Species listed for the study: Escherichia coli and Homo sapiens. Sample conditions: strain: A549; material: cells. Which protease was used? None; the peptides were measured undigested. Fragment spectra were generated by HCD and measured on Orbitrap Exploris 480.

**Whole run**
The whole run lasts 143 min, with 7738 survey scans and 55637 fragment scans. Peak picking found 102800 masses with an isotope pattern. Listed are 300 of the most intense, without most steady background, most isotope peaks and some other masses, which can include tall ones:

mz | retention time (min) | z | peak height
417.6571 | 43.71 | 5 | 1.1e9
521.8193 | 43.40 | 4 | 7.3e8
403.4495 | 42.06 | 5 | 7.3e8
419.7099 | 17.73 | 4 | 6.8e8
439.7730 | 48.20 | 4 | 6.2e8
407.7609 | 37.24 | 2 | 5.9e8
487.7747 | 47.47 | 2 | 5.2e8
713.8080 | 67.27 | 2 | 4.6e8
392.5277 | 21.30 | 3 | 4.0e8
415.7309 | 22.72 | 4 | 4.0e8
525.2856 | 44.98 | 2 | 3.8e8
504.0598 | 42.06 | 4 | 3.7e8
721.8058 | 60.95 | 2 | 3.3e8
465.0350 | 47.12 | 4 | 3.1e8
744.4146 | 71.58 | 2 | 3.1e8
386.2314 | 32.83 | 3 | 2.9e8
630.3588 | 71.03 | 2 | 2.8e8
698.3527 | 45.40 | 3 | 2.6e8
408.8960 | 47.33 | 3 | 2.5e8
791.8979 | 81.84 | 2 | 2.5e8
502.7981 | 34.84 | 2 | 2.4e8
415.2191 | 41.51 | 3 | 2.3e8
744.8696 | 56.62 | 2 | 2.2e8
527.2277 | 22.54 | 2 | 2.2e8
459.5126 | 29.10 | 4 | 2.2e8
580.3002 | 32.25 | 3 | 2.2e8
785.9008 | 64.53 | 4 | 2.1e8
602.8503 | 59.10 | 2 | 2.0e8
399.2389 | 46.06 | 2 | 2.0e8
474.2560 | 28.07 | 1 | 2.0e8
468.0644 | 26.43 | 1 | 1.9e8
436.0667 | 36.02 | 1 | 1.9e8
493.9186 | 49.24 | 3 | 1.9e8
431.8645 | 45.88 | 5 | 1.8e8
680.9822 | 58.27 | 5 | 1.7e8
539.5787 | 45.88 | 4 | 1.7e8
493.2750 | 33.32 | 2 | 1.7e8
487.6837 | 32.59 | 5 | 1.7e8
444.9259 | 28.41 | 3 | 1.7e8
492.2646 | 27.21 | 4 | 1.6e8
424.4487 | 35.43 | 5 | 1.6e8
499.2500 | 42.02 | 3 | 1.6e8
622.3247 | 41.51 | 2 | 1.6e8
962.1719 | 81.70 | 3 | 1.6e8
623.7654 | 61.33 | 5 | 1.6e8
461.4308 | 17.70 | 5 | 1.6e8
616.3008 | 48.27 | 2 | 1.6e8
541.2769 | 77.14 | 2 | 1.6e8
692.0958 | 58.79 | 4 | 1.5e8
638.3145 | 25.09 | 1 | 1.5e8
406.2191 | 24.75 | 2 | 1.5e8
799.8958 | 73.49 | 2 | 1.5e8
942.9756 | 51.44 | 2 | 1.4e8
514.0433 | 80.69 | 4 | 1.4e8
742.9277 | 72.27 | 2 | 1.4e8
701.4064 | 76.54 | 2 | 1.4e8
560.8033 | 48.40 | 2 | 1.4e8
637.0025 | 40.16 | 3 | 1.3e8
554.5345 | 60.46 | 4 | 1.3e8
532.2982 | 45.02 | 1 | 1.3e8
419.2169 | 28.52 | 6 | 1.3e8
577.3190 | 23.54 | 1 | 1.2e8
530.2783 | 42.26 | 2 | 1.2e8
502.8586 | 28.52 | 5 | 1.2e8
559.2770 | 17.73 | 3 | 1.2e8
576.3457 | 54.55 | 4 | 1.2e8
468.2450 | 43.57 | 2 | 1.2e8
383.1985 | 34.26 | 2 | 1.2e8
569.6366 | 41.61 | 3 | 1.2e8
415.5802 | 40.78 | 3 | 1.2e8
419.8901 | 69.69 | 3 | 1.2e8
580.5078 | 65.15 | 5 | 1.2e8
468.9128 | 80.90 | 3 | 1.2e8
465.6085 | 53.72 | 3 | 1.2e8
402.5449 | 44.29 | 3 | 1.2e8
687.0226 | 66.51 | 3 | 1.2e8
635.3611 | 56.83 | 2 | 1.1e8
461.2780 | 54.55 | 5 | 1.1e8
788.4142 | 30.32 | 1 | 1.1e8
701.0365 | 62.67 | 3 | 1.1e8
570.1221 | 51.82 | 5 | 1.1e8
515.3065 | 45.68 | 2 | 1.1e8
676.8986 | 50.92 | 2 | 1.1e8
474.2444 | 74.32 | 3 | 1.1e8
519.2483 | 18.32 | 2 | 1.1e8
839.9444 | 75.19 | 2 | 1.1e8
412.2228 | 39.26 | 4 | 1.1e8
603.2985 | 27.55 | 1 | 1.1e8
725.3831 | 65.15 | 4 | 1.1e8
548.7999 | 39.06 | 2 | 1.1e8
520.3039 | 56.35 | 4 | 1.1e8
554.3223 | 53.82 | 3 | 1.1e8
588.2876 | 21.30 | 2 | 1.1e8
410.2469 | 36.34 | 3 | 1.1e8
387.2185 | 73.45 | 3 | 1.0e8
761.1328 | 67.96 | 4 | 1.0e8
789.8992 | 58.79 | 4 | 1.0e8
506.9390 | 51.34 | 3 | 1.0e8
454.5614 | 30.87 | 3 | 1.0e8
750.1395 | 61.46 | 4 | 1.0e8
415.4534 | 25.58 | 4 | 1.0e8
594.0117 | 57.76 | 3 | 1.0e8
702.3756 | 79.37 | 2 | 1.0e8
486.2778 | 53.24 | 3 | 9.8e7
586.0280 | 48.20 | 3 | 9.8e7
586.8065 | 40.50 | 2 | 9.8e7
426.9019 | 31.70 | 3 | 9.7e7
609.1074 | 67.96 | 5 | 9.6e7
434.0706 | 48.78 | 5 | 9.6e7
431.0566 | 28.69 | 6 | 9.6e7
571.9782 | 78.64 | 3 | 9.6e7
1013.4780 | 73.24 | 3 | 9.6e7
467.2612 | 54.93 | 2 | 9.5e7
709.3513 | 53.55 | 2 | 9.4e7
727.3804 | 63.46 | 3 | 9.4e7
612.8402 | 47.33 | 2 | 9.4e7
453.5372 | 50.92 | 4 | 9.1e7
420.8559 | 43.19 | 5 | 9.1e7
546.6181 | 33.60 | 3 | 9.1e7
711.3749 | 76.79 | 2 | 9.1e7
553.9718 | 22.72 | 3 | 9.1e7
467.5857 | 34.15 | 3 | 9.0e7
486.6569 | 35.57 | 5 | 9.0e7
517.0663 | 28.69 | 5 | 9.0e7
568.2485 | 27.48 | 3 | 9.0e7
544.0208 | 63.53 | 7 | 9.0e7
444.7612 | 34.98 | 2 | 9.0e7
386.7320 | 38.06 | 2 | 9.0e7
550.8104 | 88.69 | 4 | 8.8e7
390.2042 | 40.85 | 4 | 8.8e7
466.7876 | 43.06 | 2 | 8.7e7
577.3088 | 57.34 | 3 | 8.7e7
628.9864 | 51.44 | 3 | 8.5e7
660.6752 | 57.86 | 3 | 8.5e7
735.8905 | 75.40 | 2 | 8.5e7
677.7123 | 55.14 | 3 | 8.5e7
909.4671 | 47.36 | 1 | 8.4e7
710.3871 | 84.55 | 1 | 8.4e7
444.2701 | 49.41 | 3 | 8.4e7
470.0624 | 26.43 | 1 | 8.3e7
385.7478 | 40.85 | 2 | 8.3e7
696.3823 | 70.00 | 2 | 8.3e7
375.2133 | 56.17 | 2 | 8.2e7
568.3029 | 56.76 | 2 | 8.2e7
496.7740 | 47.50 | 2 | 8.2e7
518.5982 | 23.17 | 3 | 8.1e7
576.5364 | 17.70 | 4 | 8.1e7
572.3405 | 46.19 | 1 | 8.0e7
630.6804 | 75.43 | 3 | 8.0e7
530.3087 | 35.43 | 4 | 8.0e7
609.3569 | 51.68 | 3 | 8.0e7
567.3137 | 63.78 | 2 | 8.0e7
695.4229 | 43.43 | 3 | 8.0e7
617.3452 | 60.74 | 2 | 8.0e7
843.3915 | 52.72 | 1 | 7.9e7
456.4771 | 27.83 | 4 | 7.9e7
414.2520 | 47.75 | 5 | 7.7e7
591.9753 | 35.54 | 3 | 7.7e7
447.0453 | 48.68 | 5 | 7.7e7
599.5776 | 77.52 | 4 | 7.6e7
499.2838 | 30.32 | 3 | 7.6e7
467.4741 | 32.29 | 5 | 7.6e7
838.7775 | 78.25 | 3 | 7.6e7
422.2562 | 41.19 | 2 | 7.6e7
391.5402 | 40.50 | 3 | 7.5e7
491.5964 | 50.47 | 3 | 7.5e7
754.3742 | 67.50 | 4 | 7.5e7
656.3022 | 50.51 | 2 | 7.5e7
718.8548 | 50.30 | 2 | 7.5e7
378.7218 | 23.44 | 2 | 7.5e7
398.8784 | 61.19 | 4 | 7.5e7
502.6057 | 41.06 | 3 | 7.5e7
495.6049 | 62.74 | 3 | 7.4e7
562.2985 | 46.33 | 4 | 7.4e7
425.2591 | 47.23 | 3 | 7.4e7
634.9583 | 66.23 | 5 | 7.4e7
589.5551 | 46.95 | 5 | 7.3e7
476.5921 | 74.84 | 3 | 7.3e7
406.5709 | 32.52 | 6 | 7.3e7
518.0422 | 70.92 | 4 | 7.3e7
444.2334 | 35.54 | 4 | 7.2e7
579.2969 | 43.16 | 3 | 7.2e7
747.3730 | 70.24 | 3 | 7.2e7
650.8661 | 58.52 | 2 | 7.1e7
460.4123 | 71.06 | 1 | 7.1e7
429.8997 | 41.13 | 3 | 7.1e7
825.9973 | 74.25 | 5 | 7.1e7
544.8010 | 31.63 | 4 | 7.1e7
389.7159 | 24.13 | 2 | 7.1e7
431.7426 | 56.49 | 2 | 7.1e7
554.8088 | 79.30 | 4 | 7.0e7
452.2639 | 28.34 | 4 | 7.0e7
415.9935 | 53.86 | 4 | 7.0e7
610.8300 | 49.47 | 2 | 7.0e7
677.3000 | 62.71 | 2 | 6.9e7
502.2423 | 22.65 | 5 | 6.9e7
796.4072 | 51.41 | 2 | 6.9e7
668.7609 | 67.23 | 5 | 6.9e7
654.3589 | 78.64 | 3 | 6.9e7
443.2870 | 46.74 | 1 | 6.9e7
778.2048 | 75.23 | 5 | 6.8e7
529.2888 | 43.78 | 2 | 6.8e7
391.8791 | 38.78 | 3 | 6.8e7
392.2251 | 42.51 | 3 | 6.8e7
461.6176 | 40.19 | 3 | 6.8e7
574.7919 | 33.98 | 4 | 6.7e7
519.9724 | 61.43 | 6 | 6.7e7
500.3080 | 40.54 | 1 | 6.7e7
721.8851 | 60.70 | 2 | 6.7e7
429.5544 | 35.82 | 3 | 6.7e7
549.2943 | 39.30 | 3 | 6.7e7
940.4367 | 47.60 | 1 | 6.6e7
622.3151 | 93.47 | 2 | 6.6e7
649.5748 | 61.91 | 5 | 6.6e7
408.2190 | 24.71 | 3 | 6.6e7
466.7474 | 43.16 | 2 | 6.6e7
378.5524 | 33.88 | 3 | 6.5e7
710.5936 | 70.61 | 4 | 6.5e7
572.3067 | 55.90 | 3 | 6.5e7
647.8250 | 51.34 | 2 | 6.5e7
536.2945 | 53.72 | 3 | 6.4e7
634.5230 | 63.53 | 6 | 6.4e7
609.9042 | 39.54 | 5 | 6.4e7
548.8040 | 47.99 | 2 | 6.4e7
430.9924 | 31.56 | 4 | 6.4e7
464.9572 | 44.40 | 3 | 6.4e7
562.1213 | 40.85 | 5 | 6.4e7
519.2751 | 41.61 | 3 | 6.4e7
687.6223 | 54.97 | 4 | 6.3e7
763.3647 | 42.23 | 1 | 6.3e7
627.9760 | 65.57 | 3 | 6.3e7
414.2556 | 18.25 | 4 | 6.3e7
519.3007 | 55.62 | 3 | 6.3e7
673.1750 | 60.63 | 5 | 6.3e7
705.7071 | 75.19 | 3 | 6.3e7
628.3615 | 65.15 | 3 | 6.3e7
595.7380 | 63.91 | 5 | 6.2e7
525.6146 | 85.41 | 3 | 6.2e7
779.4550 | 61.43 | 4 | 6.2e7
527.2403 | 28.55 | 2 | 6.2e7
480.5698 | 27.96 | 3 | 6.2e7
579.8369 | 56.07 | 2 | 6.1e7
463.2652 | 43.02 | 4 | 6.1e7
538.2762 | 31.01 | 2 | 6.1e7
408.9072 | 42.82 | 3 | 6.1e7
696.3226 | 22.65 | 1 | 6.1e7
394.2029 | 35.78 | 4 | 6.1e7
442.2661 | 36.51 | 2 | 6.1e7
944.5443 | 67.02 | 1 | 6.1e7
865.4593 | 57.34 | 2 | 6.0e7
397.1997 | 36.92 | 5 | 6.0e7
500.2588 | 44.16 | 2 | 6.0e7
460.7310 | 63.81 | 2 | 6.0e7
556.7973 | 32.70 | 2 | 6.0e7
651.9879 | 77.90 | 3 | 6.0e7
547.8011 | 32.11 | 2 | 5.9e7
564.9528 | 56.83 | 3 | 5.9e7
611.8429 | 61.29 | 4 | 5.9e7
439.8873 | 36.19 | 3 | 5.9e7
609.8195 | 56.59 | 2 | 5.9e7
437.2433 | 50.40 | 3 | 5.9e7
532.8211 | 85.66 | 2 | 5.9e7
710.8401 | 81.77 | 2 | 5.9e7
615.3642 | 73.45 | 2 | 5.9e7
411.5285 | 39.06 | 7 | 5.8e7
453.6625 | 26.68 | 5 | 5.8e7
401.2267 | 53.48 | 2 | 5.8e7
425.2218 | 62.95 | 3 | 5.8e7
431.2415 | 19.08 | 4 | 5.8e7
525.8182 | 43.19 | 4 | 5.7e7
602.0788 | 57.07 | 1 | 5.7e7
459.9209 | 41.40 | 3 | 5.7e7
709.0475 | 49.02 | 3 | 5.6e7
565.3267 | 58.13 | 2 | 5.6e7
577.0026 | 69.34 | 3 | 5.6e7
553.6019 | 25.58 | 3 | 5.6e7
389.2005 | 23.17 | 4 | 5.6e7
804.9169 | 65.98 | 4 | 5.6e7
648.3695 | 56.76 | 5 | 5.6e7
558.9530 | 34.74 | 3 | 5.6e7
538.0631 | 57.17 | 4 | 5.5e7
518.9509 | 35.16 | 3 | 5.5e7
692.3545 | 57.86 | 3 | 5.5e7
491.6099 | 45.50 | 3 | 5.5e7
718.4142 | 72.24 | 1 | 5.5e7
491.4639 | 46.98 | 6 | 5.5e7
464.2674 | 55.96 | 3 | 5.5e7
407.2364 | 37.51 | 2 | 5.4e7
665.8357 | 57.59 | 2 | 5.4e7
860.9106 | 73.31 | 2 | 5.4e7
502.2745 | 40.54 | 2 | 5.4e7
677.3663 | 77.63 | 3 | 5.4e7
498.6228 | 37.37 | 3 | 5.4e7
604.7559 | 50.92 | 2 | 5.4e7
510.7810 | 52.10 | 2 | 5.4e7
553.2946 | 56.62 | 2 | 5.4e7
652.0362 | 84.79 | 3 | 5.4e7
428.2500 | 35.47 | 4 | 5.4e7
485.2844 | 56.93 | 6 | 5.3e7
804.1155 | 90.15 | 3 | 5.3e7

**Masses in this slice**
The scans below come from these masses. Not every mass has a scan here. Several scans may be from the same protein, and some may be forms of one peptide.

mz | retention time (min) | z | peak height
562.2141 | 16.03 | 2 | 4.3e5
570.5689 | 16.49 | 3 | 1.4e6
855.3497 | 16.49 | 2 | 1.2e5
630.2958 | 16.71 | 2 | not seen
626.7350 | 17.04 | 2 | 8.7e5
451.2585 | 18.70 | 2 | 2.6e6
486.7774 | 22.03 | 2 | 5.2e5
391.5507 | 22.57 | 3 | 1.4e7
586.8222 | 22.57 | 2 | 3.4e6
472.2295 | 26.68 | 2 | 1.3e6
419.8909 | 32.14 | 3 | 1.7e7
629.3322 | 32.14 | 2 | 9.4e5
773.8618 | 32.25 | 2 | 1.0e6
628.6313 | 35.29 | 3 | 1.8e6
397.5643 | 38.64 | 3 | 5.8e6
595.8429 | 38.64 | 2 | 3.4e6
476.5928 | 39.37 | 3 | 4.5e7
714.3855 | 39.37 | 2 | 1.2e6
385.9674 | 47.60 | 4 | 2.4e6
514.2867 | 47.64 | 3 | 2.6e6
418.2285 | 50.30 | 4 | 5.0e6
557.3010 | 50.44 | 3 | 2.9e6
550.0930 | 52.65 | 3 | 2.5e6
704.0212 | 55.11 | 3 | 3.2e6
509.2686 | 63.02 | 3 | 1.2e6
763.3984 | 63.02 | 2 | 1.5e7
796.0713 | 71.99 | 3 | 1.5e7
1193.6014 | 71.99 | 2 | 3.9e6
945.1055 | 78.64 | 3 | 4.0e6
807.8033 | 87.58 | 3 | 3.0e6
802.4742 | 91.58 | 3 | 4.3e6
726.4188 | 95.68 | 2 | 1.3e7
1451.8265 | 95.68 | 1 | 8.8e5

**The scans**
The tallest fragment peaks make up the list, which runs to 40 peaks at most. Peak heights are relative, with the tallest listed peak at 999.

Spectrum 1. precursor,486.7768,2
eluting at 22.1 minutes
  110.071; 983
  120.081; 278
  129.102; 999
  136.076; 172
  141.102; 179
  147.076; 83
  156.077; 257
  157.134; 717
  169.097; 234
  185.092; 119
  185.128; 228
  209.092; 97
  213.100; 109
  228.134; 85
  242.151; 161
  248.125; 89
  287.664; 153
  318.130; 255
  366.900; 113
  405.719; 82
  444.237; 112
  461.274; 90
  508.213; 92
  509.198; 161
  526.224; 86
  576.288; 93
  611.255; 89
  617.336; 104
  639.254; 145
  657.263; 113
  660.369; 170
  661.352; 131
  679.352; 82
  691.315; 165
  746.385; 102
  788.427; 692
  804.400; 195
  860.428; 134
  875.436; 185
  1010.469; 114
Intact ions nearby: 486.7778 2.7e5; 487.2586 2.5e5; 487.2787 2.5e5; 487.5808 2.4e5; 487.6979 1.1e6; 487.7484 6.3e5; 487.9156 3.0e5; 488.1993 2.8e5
Peaks accounted for:
- 461.274: y5
- 660.369: y7
- 788.427: y9
- 185.128: b2
- 242.151: b3
- 157.134: a2
Assignment: ALGAAQATAKA
Certainty: probable, 90%
Source protein: Prefoldin subunit 5 (PFDN5, Q99471)

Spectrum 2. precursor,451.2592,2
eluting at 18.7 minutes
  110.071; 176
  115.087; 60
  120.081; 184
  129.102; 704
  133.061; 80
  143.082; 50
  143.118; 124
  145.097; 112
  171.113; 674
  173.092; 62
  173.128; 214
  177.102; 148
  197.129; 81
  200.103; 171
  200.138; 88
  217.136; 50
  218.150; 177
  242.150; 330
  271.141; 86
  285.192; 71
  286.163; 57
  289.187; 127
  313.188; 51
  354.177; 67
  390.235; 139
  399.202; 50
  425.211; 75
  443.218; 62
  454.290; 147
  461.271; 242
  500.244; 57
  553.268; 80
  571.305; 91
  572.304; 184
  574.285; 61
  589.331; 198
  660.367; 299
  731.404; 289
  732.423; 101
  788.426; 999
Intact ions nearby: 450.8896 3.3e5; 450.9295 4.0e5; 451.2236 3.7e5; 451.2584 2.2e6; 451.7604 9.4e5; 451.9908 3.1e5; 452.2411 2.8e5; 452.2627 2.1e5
Compared with scan 1, the neutral mass is about 71.04 Da lighter. Recurring here: scan 1's y5, y7 and y9. Shifted by that mass: scan 1's b3 to 171.113 (b2 here).
Peaks accounted for:
- 218.150: y2
- 289.187: y3
- 390.235: y4
- 461.271: y5
- 589.331: y6
- 660.367: y7
- 731.404: y8
- 788.426: y9
- 171.113: b2
- 242.150: b3
- 313.188: b4
- 200.138: y2-H2O
- 572.304: y6-NH3
- 286.163: y6-H2O++
- 143.118: a2
- 285.192: a4
- 115.087: internal AA-CO
- 143.082: internal AA
- 145.097: internal AT-CO
- 173.092: internal AT
- 200.103: internal AQ
- 271.141: internal AAQ
Assignment: LGAAQATAKA
Certainty: confident, 99%
Source protein: Prefoldin subunit 5 (PFDN5, Q99471)

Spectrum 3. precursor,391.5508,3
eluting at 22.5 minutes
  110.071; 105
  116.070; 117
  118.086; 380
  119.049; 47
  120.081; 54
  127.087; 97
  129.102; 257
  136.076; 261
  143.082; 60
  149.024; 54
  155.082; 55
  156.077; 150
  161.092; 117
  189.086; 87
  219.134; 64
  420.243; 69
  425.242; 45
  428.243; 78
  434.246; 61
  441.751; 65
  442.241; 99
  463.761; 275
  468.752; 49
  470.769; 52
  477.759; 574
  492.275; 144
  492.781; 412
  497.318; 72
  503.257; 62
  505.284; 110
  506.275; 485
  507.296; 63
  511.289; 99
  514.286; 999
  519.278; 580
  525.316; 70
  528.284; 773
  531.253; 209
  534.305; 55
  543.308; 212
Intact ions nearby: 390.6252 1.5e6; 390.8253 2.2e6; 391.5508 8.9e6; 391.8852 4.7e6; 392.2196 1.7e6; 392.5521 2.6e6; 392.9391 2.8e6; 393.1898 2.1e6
Peaks accounted for:
- 118.086: y1
- 219.134: y2
- 492.781: y9++
- 543.308: y10++
- 189.086: b2
- 531.253: b5
- 442.241: b8++
- 477.759: b9++
- 528.284: b10++
- 534.305: y10-H2O++
- 468.752: b9-H2O++
- 519.278: b10-H2O++
- 161.092: a2
- 503.257: a5
- 525.316: internal PRVAT
Assignment: STGREPRVATV
Certainty: confident, 99%
Source protein: Proteasome subunit beta type-10 (PSMB10, P40306)

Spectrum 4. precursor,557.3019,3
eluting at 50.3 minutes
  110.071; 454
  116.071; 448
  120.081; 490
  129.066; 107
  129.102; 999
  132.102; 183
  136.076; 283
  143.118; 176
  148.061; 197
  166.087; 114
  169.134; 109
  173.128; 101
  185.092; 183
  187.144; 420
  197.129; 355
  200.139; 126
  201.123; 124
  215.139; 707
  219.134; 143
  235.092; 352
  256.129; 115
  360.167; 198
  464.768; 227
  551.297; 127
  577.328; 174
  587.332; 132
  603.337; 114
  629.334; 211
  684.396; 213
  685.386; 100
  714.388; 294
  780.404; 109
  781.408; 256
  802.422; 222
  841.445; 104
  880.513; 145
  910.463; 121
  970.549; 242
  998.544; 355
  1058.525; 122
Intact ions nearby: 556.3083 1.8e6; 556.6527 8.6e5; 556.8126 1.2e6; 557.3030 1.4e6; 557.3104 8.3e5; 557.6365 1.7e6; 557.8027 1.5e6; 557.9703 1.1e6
Peaks accounted for:
- 166.087: y1
- 360.167: y3
- 587.332: y5
- 1058.525: y9
- 629.334: y11++
- 714.388: y13++
- 215.139: a2
- 551.297: precursor-H2O+++
- 110.071: imm H
- 120.081: imm F
Assignment: EIGLAKDDQLKVHGF
Certainty: probable, 90%
Source protein: Eukaryotic translation initiation factor 1 (EIF1, P41567)

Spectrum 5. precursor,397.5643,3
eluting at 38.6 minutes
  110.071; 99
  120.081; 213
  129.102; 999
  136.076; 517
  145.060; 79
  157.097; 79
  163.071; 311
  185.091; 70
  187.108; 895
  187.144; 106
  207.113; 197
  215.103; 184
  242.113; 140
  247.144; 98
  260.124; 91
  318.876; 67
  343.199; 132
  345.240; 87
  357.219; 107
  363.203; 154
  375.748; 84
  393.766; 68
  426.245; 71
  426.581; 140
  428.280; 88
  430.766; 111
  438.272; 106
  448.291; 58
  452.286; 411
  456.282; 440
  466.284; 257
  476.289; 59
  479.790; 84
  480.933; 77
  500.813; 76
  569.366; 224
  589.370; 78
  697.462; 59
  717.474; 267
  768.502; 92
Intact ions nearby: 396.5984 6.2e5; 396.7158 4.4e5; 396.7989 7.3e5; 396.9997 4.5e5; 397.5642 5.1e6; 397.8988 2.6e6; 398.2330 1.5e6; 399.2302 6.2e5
Peaks accounted for:
- 163.071: y2
- 260.124: y3
- 215.103: b2
- 343.199: b3
- 456.282: b4
- 569.366: b5
- 697.462: b6
- 768.502: b7
- 466.284: b8++
- 145.060: y2-H2O
- 242.113: y3-H2O
- 479.790: y9-H2O++
- 438.272: b4-H2O
- 375.748: b7-H2O++
- 187.108: a2
- 157.097: internal PS-CO
- 185.091: internal PS
- 363.203: internal KAY
- 476.289: internal IKAY
- 136.076: imm Y
Assignment: DVKIIKAYPSG
Certainty: confident, 99%
Source protein: Peptidyl-prolyl cis-trans isomerase-like 1 (PPIL1, Q9Y3C6)

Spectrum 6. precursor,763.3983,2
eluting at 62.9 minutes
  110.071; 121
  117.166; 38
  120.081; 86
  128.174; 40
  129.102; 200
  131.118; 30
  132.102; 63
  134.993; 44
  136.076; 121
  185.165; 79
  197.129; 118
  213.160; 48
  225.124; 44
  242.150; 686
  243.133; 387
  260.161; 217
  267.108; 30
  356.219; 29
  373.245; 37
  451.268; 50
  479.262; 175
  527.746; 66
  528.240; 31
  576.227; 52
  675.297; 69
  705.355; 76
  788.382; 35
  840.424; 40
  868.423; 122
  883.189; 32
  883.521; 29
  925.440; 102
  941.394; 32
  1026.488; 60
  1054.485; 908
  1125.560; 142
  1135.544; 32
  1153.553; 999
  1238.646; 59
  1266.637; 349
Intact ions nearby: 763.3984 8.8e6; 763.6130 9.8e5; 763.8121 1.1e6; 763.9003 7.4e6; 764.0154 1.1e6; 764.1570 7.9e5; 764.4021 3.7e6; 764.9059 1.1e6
Peaks accounted for:
- 132.102: y1
- 260.161: y2
- 373.245: y3
- 213.160: b2
- 479.262: b4
- 705.355: b6
- 868.423: b7
- 925.440: b8
- 1054.485: b9
- 527.746: b9++
- 1153.553: b10
- 1266.637: b11
- 242.150: y2-H2O
- 243.133: y2-NH3
- 356.219: y3-NH3
- 1135.544: b10-H2O
- 185.165: a2
- 451.268: a4
- 840.424: a7
- 1026.488: a9
- 1125.560: a10
- 1238.646: a11
- 267.108: internal EH
- 576.227: internal PEYGE
- 675.297: internal PEYGEV
- 110.071: imm H
- 136.076: imm Y
Assignment: VIEHPEYGEVIQL
Certainty: confident, 99%
Source protein: Eukaryotic translation initiation factor 1 (EIF1, P41567) (or a close relative)

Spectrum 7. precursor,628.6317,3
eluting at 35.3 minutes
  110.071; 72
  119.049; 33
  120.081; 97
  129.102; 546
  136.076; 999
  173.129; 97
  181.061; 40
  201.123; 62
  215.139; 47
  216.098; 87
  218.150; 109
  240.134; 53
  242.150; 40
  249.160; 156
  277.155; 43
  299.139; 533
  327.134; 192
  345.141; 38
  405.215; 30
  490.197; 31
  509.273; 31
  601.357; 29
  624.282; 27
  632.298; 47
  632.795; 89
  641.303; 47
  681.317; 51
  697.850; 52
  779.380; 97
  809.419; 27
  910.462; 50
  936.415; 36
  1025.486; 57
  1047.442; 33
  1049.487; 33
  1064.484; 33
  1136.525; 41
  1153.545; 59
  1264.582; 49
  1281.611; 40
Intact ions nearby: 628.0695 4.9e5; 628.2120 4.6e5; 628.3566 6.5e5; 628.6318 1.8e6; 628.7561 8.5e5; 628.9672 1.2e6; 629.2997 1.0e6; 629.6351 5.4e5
Peaks accounted for:
- 218.150: y2
- 509.273: y4
- 681.317: y6
- 809.419: y7
- 405.215: y7++
- 910.462: y8
- 1025.486: y9
- 1153.545: y10
- 1281.611: y11
- 641.303: y11++
- 697.850: y12++
- 779.380: y13++
- 327.134: b2
- 490.197: b3
- 201.123: y2-NH3
- 1136.525: y10-NH3
- 1264.582: y11-NH3
- 632.298: y11-H2O++
- 632.795: y11-NH3++
- 299.139: a2
- 242.150: internal IQ
- 249.160: internal YI-CO
- 277.155: internal YI
- 345.141: internal QDT
- 136.076: imm Y
Assignment: YYYIQQDTKGDYQKA
Certainty: confident, 99%
Source protein: Annexin A2 (ANXA2, P07355) (or a close relative)

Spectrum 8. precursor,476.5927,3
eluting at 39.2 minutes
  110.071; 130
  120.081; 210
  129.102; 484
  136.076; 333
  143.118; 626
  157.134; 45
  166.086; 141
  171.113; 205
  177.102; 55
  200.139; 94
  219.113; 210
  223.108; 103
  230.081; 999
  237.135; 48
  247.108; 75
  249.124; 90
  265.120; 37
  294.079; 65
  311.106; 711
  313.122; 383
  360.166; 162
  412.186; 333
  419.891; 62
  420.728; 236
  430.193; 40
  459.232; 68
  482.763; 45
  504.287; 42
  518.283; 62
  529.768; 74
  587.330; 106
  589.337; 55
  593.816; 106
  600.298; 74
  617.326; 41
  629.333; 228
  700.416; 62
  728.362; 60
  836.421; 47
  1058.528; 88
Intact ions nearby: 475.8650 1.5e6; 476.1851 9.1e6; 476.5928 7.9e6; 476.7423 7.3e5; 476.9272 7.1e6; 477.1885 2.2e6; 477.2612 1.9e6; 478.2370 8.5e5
Against scan 4, this peptide measures about 242.13 Da lighter. Recurring here: scan 4's y1, y3, y5, y9 and y11++.
Peaks accounted for:
- 166.086: y1
- 223.108: y2
- 360.166: y3
- 459.232: y4
- 587.330: y5
- 700.416: y6
- 1058.528: y9
- 529.768: y9++
- 593.816: y10++
- 629.333: y11++
- 419.891: y11+++
- 171.113: b2
- 600.298: b6
- 728.362: b7
- 143.118: a2
- 430.193: internal AKDD
- 110.071: imm H
- 120.081: imm F
Assignment: GLAKDDQLKVHGF
Certainty: confident, 99%
Source protein: Eukaryotic translation initiation factor 1 (EIF1, P41567)

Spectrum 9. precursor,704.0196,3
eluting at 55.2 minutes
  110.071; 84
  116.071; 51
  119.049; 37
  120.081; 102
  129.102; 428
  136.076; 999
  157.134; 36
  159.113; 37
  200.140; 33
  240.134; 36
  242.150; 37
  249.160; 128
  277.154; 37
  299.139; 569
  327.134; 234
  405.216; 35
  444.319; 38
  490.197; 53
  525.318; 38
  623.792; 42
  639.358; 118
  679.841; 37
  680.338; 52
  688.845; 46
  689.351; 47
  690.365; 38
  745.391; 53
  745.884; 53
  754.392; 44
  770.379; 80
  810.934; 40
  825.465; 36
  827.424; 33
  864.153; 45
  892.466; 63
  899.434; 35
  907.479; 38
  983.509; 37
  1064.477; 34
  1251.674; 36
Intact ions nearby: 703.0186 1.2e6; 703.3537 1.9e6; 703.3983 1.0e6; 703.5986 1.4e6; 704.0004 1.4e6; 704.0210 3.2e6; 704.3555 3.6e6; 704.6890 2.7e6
Relative to scan 7, the neutral mass is about 226.16 Da heavier. The peaks in common include scan 7's b2 and b3. Moved by the same mass, divided by the ion's charge: that scan's y2 to 444.319 (y4 here), y11++ to 754.392 (y13++ here), y12++ to 810.934 (y14++ here), y13++ to 892.466 (y15++ here).
Peaks accounted for:
- 444.319: y4
- 690.365: y12++
- 754.392: y13++
- 810.934: y14++
- 892.466: y15++
- 327.134: b2
- 490.197: b3
- 745.391: y13-H2O++
- 745.884: y13-NH3++
- 299.139: a2
- 200.140: internal KA
- 242.150: internal IQ
- 249.160: internal YI-CO
- 277.154: internal YI
- 405.216: internal YIQ
- 136.076: imm Y
Assignment: YYYIQQDTKGDYQKALL
Certainty: probable, 90%
Source protein: Annexin A2 (ANXA2, P07355) (or a close relative)

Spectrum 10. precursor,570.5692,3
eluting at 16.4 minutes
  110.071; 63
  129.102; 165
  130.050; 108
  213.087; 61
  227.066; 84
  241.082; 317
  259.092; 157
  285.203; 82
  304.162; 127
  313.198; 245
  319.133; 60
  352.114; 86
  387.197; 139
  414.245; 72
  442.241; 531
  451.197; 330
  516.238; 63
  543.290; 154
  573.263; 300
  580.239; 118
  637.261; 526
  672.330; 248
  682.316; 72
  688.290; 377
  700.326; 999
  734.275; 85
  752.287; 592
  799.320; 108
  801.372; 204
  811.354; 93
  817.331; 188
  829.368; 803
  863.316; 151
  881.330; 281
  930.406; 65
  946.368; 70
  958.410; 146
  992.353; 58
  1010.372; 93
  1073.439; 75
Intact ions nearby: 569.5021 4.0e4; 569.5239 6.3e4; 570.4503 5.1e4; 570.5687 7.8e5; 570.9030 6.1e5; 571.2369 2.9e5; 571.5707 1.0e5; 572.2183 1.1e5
Peaks accounted for:
- 304.162: y2
- 451.197: y3
- 580.239: y4
- 637.261: y5
- 319.133: y5++
- 752.287: y6
- 881.330: y7
- 1010.372: y8
- 313.198: b3
- 442.241: b4
- 700.326: b6
- 829.368: b7
- 958.410: b8
- 1073.439: b9
- 130.050: y1-H2O
- 387.197: y3-CH4SO
- 516.238: y4-CH4SO
- 573.263: y5-CH4SO
- 688.290: y6-CH4SO
- 734.275: y6-H2O
- 817.331: y7-CH4SO
- 863.316: y7-H2O
- 946.368: y8-CH4SO
- 992.353: y8-H2O
- 682.316: b6-H2O
- 811.354: b7-H2O
- 285.203: a3
- 414.245: a4
- 672.330: a6
- 801.372: a7
- 241.082: internal EE-H2O
- 259.092: internal EE
Assignment: RGVEEEEEDGEM[Oxidation]RE
Certainty: confident, 99%
Source protein: Small nuclear ribonucleoprotein F (SNRPF, P62306)

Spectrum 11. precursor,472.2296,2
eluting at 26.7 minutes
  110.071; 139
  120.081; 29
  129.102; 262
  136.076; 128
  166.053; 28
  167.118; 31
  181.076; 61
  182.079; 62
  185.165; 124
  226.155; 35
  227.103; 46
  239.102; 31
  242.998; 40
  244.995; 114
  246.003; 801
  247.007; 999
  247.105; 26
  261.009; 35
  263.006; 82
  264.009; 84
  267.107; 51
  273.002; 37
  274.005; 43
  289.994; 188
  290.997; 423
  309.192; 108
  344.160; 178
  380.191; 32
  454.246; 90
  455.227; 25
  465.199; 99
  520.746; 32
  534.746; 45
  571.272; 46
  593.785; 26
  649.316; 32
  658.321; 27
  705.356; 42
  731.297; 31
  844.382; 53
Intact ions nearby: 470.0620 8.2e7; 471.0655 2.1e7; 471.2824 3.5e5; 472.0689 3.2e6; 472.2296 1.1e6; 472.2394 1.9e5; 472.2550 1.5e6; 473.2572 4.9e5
Peaks accounted for:
- 239.102: y2
- 465.199: y4
- 731.297: y6
- 844.382: y7
- 705.356: b6
- 185.165: a2
- 110.071: imm H
- 136.076: imm Y
Assignment: VIEHPEYG
Certainty: likely, 75%
Competing matches: other [unlikely, 25%]
Source protein: Eukaryotic translation initiation factor 1 (EIF1, P41567) (or a close relative), if the peptide is right

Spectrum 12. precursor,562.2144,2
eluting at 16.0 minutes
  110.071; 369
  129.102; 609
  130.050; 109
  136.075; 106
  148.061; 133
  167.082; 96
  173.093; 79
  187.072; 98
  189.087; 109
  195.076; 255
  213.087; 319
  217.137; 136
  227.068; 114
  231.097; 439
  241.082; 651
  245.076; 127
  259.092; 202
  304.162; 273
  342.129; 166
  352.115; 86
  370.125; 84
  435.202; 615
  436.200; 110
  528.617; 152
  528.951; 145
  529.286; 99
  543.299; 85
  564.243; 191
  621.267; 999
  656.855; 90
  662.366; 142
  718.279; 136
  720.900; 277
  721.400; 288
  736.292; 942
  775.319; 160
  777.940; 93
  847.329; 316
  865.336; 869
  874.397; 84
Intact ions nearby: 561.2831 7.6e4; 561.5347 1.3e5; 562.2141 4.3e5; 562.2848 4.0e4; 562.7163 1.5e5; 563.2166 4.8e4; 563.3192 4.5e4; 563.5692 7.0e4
Peaks accounted for:
- 148.061: y1
- 304.162: y2
- 435.202: y3
- 564.243: y4
- 621.267: y5
- 736.292: y6
- 865.336: y7
- 259.092: b2
- 130.050: y1-H2O
- 718.279: y6-H2O
- 847.329: y7-H2O
- 241.082: b2-H2O
- 370.125: b3-H2O
- 231.097: a2
- 187.072: internal GE
- 227.068: internal ED-H2O
- 245.076: internal ED
Assignment: EEEDGEMRE
Certainty: confident, 99%
Source protein: Small nuclear ribonucleoprotein F (SNRPF, P62306)

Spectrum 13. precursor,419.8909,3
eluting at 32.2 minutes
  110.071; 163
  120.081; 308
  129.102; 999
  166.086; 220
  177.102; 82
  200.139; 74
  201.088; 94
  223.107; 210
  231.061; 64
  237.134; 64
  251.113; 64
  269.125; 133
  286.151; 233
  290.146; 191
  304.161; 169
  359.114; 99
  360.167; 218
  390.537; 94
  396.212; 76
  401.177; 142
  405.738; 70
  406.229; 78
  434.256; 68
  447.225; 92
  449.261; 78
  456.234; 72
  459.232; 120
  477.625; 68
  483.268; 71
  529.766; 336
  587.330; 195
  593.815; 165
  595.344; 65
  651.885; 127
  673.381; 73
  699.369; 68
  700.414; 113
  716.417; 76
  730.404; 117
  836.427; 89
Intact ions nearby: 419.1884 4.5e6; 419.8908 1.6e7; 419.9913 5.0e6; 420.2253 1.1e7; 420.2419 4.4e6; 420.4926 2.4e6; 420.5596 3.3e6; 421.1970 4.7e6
Against scan 8, this peptide measures about 170.11 Da lighter. Shared peaks include scan 8's y1, y2, y3, y4, y5, y6, y9++ and y10++.
Peaks accounted for:
- 166.086: y1
- 223.107: y2
- 360.167: y3
- 459.232: y4
- 587.330: y5
- 700.414: y6
- 529.766: y9++
- 593.815: y10++
- 396.212: y10+++
- 200.139: b2
- 406.229: y7-NH3++
- 110.071: imm H
- 120.081: imm F
Assignment: AKDDQLKVHGF
Certainty: confident, 99%
Source protein: Eukaryotic translation initiation factor 1 (EIF1, P41567)

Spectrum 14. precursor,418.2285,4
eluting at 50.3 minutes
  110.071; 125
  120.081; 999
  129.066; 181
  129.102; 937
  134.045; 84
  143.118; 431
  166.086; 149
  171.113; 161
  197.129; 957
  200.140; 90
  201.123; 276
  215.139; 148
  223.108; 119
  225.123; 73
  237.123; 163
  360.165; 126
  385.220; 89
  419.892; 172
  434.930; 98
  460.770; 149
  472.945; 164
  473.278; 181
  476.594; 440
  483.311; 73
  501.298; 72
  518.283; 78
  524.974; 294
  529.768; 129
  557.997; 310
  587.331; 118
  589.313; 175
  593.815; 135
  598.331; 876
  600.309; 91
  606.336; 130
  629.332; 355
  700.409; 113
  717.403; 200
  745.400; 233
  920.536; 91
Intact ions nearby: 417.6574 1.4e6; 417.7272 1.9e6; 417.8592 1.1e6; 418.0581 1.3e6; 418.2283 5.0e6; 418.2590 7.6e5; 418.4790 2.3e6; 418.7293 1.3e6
The same neutral mass as scan 4, in a different charge state and at about the same time. The peaks in common include that scan's y1, y3, y5 and y11++.
Peaks accounted for:
- 166.086: y1
- 223.108: y2
- 360.165: y3
- 587.331: y5
- 700.409: y6
- 529.768: y9++
- 593.815: y10++
- 629.332: y11++
- 419.892: y11+++
- 476.594: y13+++
- 606.336: b11++
- 225.123: b2-H2O
- 215.139: a2
- 110.071: imm H
- 120.081: imm F
Assignment: EIGLAKDDQLKVHGF
Certainty: confident, 99%
Source protein: Eukaryotic translation initiation factor 1 (EIF1, P41567)

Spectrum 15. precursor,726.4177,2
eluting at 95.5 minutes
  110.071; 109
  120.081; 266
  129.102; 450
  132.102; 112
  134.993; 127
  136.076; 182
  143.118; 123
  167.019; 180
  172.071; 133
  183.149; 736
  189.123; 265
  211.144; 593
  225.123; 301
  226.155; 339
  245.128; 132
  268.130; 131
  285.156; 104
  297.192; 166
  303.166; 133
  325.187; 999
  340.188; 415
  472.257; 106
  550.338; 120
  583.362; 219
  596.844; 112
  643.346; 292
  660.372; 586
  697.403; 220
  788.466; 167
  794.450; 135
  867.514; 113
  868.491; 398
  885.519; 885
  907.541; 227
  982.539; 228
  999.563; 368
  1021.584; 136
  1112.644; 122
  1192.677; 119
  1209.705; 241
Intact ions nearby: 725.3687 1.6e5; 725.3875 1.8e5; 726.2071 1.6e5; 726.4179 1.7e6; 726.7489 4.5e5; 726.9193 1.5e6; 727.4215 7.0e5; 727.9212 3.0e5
Peaks accounted for:
- 132.102: y1
- 189.123: y2
- 303.166: y3
- 660.372: y6
- 788.466: y7
- 885.519: y8
- 999.563: y9
- 1112.644: y10
- 1209.705: y11
- 340.188: b3
- 285.156: y3-H2O
- 643.346: y6-NH3
- 868.491: y8-NH3
- 982.539: y9-NH3
- 1192.677: y11-NH3
- 596.844: y11-NH3++
- 225.123: b2-H2O
- 172.071: internal NG
- 183.149: internal LP-CO
- 211.144: internal LP
- 226.155: internal PK
- 245.128: internal PF
- 325.187: internal PLN
- 472.257: internal PFLN
- 550.338: internal PLNPK
- 583.362: internal PKPFL
- 697.403: internal PKPFLN
- 120.081: imm F
Assignment: [Acetyl]-SLPLNPKPFLNGL
Certainty: confident, 99%
Source protein: Small nuclear ribonucleoprotein F (SNRPF, P62306)

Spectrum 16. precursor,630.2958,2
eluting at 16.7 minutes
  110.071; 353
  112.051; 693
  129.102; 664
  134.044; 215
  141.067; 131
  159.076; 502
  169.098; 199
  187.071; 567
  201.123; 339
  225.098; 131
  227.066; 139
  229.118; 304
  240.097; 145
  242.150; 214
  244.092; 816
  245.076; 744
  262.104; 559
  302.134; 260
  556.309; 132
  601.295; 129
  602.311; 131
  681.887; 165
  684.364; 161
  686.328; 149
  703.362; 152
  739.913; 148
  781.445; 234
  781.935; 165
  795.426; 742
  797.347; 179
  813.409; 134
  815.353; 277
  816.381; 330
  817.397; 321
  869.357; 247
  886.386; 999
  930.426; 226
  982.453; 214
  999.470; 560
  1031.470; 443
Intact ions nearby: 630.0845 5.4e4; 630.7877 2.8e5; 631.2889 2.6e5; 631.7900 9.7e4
Peaks accounted for:
- 134.044: y1
- 601.295: y5
- 816.381: y7
- 1031.470: y9
- 229.118: b2
- 930.426: b8
- 201.123: a2
Assignment: VETNSQDRPVD
Certainty: confident, 99%
Source protein: Peptidyl-prolyl cis-trans isomerase-like 1 (PPIL1, Q9Y3C6)

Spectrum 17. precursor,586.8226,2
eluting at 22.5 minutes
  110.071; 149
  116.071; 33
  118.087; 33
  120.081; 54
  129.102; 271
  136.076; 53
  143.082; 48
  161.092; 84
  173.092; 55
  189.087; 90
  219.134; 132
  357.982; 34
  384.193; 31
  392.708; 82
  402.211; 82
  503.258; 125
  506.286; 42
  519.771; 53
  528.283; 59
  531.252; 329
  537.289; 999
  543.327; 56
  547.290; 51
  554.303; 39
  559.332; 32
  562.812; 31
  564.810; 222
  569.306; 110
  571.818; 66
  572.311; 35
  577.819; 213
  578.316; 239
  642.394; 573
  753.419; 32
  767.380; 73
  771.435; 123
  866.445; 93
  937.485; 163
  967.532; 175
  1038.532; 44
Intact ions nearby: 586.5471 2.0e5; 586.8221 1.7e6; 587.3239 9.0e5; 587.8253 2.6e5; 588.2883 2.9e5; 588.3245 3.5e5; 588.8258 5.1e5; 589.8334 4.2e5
The same neutral mass as scan 3, at another charge and at about the same time. Shared peaks include that scan's b2, b5, b10++, y1 and y2.
Peaks accounted for:
- 118.087: y1
- 219.134: y2
- 642.394: y6
- 771.435: y7
- 189.087: b2
- 402.211: b4
- 531.252: b5
- 392.708: b7++
- 528.283: b10++
- 753.419: y7-H2O
- 967.532: y9-NH3
- 767.380: b7-NH3
- 866.445: b8-NH3
- 937.485: b9-NH3
- 1038.532: b10-NH3
- 519.771: b10-NH3++
- 161.092: a2
- 503.258: a5
- 577.819: precursor-H2O++
- 578.316: precursor-NH3++
- 173.092: internal AT
Assignment: STGREPRVATV
Certainty: confident, 99%
Source protein: Proteasome subunit beta type-10 (PSMB10, P40306)

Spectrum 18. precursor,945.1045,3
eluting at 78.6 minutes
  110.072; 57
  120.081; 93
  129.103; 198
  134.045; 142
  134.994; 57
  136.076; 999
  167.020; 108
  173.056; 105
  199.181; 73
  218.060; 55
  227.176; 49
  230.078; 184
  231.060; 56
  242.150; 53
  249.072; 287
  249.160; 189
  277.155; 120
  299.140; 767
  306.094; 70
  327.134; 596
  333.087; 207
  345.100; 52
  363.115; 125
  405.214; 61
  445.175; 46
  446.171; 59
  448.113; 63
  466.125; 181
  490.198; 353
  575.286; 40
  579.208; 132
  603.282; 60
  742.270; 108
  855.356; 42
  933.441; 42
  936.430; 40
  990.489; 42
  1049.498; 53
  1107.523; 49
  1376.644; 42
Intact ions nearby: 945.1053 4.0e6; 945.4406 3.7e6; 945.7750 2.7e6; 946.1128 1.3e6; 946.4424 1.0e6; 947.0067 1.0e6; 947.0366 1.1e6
Peaks accounted for:
- 134.045: y1
- 249.072: y2
- 306.094: y3
- 363.115: y4
- 466.125: y5
- 579.208: y6
- 742.270: y7
- 855.356: y8
- 327.134: b2
- 490.198: b3
- 603.282: b4
- 933.441: b15++
- 231.060: y2-H2O
- 448.113: y5-H2O
- 575.286: y11-H2O++
- 299.140: a2
- 173.056: internal GD
- 199.181: internal LL-CO
- 218.060: internal CGG
- 227.176: internal LL
- 230.078: internal GGD
- 242.150: internal IQ
- 249.160: internal YI-CO
- 277.155: internal YI
- 333.087: internal CGGD
- 405.214: internal YIQ
- 136.076: imm Y
Assignment: YYYIQQDTKGDYQKALLYLCGGDD
Certainty: confident, 99%
Source protein: Annexin A2 (ANXA2, P07355) (or a close relative)

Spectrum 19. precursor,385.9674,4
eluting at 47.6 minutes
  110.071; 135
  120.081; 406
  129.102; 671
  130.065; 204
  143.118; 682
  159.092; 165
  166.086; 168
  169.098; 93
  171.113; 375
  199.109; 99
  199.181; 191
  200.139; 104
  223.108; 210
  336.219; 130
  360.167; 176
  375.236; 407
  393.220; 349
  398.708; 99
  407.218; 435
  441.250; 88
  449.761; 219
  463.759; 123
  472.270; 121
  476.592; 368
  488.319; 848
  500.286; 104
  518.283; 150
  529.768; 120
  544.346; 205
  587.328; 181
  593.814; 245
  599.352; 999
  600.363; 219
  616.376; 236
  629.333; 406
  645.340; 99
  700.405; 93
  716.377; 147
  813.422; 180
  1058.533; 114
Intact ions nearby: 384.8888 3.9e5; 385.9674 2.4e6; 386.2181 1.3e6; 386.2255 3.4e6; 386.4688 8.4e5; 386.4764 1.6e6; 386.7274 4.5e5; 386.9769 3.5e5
Against scan 8, the neutral mass is about 113.08 Da heavier. The peaks in common include scan 8's y1, y2, y3, y5, y9, y9++, y10++ and y11++.
Peaks accounted for:
- 166.086: y1
- 223.108: y2
- 360.167: y3
- 587.328: y5
- 1058.533: y9
- 529.768: y9++
- 593.814: y10++
- 629.333: y11++
- 476.592: y13+++
- 171.113: b2
- 143.118: a2
- 110.071: imm H
- 120.081: imm F
Assignment: IGLAKDDQLKVHGF
Certainty: confident, 99%
Source protein: Eukaryotic translation initiation factor 1 (EIF1, P41567)
Probable co-eluting peptide: KDKWSPALQIRTV (4+), giving y3 375.236, y4 488.319, y5 616.376, b5 645.340, b7 813.422

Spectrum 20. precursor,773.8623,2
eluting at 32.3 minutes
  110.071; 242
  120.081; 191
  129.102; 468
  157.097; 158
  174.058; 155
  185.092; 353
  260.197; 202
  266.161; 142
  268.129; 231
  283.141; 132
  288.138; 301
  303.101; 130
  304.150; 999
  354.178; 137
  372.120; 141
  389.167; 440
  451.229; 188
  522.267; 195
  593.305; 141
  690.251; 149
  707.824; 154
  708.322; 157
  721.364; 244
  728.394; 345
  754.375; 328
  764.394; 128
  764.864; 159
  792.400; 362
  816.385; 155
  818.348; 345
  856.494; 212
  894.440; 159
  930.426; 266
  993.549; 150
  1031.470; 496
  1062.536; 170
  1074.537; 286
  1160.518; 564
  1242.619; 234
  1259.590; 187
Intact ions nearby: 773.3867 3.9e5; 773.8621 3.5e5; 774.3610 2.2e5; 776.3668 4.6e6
Peaks accounted for:
- 816.385: y7
- 930.426: y8
- 1031.470: y9
- 1160.518: y10
- 1259.590: y11
- 157.097: b2
- 288.138: b3
- 129.102: a2
- 764.864: precursor-H2O++
Assignment: VGMVETNSQDRPVD
Certainty: probable, 90%
Source protein: Peptidyl-prolyl cis-trans isomerase-like 1 (PPIL1, Q9Y3C6)

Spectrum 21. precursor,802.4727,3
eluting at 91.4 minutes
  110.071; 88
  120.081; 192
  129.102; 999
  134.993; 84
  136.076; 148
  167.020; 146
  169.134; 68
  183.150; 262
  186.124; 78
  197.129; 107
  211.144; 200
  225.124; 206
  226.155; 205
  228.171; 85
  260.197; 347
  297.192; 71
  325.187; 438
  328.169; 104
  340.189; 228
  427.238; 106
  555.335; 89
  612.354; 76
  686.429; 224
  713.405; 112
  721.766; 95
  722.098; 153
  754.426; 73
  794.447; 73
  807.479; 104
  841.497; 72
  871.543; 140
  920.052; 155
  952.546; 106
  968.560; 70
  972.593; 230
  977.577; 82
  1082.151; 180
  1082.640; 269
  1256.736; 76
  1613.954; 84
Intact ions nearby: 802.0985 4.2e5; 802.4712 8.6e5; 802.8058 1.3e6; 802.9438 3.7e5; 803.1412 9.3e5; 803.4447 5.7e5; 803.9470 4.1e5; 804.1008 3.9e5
Relative to scan 15, the neutral mass is about 953.58 Da heavier. Recurring here: that scan's b3. Shifted by that mass: scan 15's y3 to 1256.736 (y12 here), y6 to 1613.954 (y15 here).
Peaks accounted for:
- 260.197: y2
- 686.429: y6
- 871.543: y8
- 972.593: y9
- 1256.736: y12
- 1613.954: y15
- 807.479: y15++
- 920.052: y17++
- 1082.151: y20++
- 721.766: y20+++
- 340.189: b3
- 968.560: y18-NH3++
- 225.124: b2-H2O
- 325.187: internal PLN
- 328.169: internal PVM
- 427.238: internal PVMV
- 555.335: internal PVMVK
- 120.081: imm F
- 722.098: y20+++ iso1
Assignment: [Acetyl]-SLPLNPKPFLNGLTGKPVMVKL
Certainty: probable, 90%
Source protein: Small nuclear ribonucleoprotein F (SNRPF, P62306)

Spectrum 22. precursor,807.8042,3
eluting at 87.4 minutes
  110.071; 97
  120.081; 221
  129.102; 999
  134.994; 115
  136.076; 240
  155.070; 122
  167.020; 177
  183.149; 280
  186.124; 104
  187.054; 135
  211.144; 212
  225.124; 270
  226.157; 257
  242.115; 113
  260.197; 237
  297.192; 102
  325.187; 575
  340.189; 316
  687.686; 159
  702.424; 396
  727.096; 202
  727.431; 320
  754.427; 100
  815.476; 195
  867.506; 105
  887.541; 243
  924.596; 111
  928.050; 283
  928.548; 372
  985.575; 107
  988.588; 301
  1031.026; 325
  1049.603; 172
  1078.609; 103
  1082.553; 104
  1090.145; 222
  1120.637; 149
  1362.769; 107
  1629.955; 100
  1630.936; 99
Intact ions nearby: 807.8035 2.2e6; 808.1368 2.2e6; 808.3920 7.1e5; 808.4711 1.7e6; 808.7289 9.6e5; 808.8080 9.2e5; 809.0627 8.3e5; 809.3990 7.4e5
Relative to scan 21, this peptide measures about 15.99 Da heavier. Recurring here: scan 21's b3 and y2. Moved by the same mass, divided by the ion's charge: scan 21's y6 to 702.424, y8 to 887.541, y9 to 988.588, y15 to 1629.955, y15++ to 815.476.
Peaks accounted for:
- 260.197: y2
- 702.424: y6
- 887.541: y8
- 988.588: y9
- 1629.955: y15
- 815.476: y15++
- 928.050: y17++
- 1090.145: y20++
- 727.096: y20+++
- 340.189: b3
- 924.596: y9-CH4SO
- 225.124: b2-H2O
- 325.187: internal PLN
- 120.081: imm F
- 727.431: y20+++ iso1
- 928.548: y17++ iso1
Assignment: [Acetyl]-SLPLNPKPFLNGLTGKPVM[Oxidation]VKL
Certainty: probable, 90%
Source protein: Small nuclear ribonucleoprotein F (SNRPF, P62306)

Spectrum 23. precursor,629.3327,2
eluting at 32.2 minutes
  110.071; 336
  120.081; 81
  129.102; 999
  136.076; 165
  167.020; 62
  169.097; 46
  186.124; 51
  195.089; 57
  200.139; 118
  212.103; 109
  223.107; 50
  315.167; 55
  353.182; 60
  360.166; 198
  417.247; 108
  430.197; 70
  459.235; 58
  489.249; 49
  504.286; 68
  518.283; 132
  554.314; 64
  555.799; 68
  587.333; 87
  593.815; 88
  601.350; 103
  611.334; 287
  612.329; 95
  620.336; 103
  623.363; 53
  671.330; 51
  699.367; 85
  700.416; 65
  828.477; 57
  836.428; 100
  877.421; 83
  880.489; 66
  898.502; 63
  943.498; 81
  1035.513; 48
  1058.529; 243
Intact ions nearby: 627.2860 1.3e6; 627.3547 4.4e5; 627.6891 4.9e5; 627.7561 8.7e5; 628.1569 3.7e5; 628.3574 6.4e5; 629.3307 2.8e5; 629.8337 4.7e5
The same neutral mass as scan 13, at another charge and at about the same time. The peaks in common include that scan's b2, y2, y3, y4, y5, y6 and y10++.
Peaks accounted for:
- 223.107: y2
- 360.166: y3
- 459.235: y4
- 587.333: y5
- 700.416: y6
- 828.477: y7
- 943.498: y8
- 1058.529: y9
- 593.815: y10++
- 200.139: b2
- 315.167: b3
- 430.197: b4
- 671.330: b6
- 898.502: b8
- 518.283: b9++
- 880.489: b8-H2O
- 620.336: precursor-H2O++
- 195.089: internal HG
- 110.071: imm H
- 120.081: imm F
Assignment: AKDDQLKVHGF
Certainty: confident, 99%
Source protein: Eukaryotic translation initiation factor 1 (EIF1, P41567)

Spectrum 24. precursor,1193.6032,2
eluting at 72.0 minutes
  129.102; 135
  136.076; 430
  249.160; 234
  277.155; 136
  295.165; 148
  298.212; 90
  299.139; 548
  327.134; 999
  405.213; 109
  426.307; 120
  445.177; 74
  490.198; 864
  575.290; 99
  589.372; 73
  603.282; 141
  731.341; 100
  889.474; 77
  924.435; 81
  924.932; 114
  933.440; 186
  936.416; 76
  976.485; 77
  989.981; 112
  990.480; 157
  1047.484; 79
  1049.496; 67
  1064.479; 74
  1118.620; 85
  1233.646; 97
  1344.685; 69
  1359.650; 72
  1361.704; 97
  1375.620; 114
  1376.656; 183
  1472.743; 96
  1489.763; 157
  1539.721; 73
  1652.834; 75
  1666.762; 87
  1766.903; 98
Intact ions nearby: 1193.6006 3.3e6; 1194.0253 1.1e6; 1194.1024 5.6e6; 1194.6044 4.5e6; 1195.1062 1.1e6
Against scan 18, this peptide measures about 447.10 Da lighter. Recurring here: scan 18's b2, b3, b4 and b15++. Shifted by that mass: that scan's y7 to 295.165 (y2 here).
Peaks accounted for:
- 295.165: y2
- 327.134: b2
- 490.198: b3
- 603.282: b4
- 731.341: b5
- 1375.620: b11
- 933.440: b15++
- 989.981: b16++
- 277.155: y2-H2O
- 1766.903: y15-NH3
- 924.435: b15-H2O++
- 924.932: b15-NH3++
- 299.139: a2
- 575.290: a4
- 298.212: internal ALL
- 405.213: internal YIQ
- 426.307: internal KALL
- 136.076: imm Y
- 990.480: b16++ iso1
Assignment: YYYIQQDTKGDYQKALLYL
Certainty: confident, 99%
Source protein: Annexin A2 (ANXA2, P07355) (or a close relative)

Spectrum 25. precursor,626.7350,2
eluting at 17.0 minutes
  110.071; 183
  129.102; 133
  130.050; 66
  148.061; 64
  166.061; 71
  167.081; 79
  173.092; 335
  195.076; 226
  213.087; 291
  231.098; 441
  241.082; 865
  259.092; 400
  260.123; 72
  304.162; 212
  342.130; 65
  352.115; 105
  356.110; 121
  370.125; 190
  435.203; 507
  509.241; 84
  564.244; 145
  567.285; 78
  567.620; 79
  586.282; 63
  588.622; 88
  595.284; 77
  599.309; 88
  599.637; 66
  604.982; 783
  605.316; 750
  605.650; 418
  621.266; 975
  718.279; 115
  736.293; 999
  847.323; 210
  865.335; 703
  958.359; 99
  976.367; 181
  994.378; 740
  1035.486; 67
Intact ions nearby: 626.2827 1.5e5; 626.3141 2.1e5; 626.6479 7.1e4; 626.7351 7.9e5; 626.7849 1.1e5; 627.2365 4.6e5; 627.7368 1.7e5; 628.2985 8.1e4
Compared with scan 12, this peptide measures about 129.04 Da heavier. The peaks in common include scan 12's b2, y1, y2, y3, y4, y5, y6 and y7.
Peaks accounted for:
- 148.061: y1
- 304.162: y2
- 435.203: y3
- 564.244: y4
- 621.266: y5
- 736.293: y6
- 865.335: y7
- 994.378: y8
- 259.092: b2
- 130.050: y1-H2O
- 718.279: y6-H2O
- 847.323: y7-H2O
- 976.367: y8-H2O
- 241.082: b2-H2O
- 370.125: b3-H2O
- 231.098: a2
Assignment: EEEEDGEMRE
Certainty: confident, 99%
Source protein: Small nuclear ribonucleoprotein F (SNRPF, P62306)

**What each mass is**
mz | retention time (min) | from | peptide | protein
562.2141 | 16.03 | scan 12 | EEEDGEMRE | SNRPF
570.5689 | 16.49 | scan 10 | RGVEEEEEDGEM[Oxidation]RE | SNRPF
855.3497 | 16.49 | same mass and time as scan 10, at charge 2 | RGVEEEEEDGEM[Oxidation]RE | SNRPF
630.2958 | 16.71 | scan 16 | VETNSQDRPVD | PPIL1
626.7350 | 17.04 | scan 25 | EEEEDGEMRE | SNRPF
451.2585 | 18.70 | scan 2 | LGAAQATAKA | PFDN5
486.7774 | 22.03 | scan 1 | ALGAAQATAKA | PFDN5
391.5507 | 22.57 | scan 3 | STGREPRVATV | PSMB10
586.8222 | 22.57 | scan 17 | STGREPRVATV | PSMB10
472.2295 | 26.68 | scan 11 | VIEHPEYG (uncertain) | EIF1 (or a close relative), if the peptide is right
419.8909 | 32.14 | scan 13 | AKDDQLKVHGF | EIF1
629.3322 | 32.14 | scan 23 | AKDDQLKVHGF | EIF1
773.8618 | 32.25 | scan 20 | VGMVETNSQDRPVD | PPIL1
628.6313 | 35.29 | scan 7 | YYYIQQDTKGDYQKA | ANXA2 (or a close relative)
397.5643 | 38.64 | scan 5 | DVKIIKAYPSG | PPIL1
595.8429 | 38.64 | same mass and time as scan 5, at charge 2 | DVKIIKAYPSG | PPIL1
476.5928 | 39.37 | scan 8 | GLAKDDQLKVHGF | EIF1
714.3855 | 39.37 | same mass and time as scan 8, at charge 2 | GLAKDDQLKVHGF | EIF1
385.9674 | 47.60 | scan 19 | IGLAKDDQLKVHGF | EIF1
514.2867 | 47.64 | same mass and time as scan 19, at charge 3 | IGLAKDDQLKVHGF | EIF1
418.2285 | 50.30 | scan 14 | EIGLAKDDQLKVHGF | EIF1
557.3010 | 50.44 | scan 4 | EIGLAKDDQLKVHGF | EIF1
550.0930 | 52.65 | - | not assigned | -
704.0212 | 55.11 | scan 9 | YYYIQQDTKGDYQKALL | ANXA2 (or a close relative)
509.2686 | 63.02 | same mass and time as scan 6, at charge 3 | VIEHPEYGEVIQL | EIF1 (or a close relative)
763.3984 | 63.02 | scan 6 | VIEHPEYGEVIQL | EIF1 (or a close relative)
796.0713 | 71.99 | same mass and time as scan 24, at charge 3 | YYYIQQDTKGDYQKALLYL | ANXA2 (or a close relative)
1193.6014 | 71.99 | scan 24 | YYYIQQDTKGDYQKALLYL | ANXA2 (or a close relative)
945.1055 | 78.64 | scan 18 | YYYIQQDTKGDYQKALLYLCGGDD | ANXA2 (or a close relative)
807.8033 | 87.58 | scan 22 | [Acetyl]-SLPLNPKPFLNGLTGKPVM[Oxidation]VKL | SNRPF
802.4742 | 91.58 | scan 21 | [Acetyl]-SLPLNPKPFLNGLTGKPVMVKL | SNRPF
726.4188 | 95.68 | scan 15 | [Acetyl]-SLPLNPKPFLNGL | SNRPF
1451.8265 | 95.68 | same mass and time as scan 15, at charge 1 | [Acetyl]-SLPLNPKPFLNGL | SNRPF

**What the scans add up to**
- Scans 1 and 2: 2 peptides of Prefoldin subunit 5 (PFDN5, Q99471). These scans cover residues 144-154 of its 154 residues.
- Scans 4, 6, 8, 13, 14, 19 and 23: 5 peptides of Eukaryotic translation initiation factor 1 (EIF1, P41567). These scans cover residues 73-85 and 99-113 of its 113 residues. 1 of the peptides could also come from a close relative. Scan 11 may belong here too.
- Scans 5, 16 and 20: 3 peptides of Peptidyl-prolyl cis-trans isomerase-like 1 (PPIL1, Q9Y3C6). These scans cover residues 142-166 of its 166 residues.
- Scans 7, 9, 18 and 24: 4 peptides of Annexin A2 (ANXA2, P07355). These scans cover residues 316-339 of its 339 residues. Each could also come from a close relative.
- Scans 10, 12, 15, 21, 22 and 25: 5 peptides of Small nuclear ribonucleoprotein F (SNRPF, P62306). These scans cover residues 2-23 and 73-86 of its 86 residues.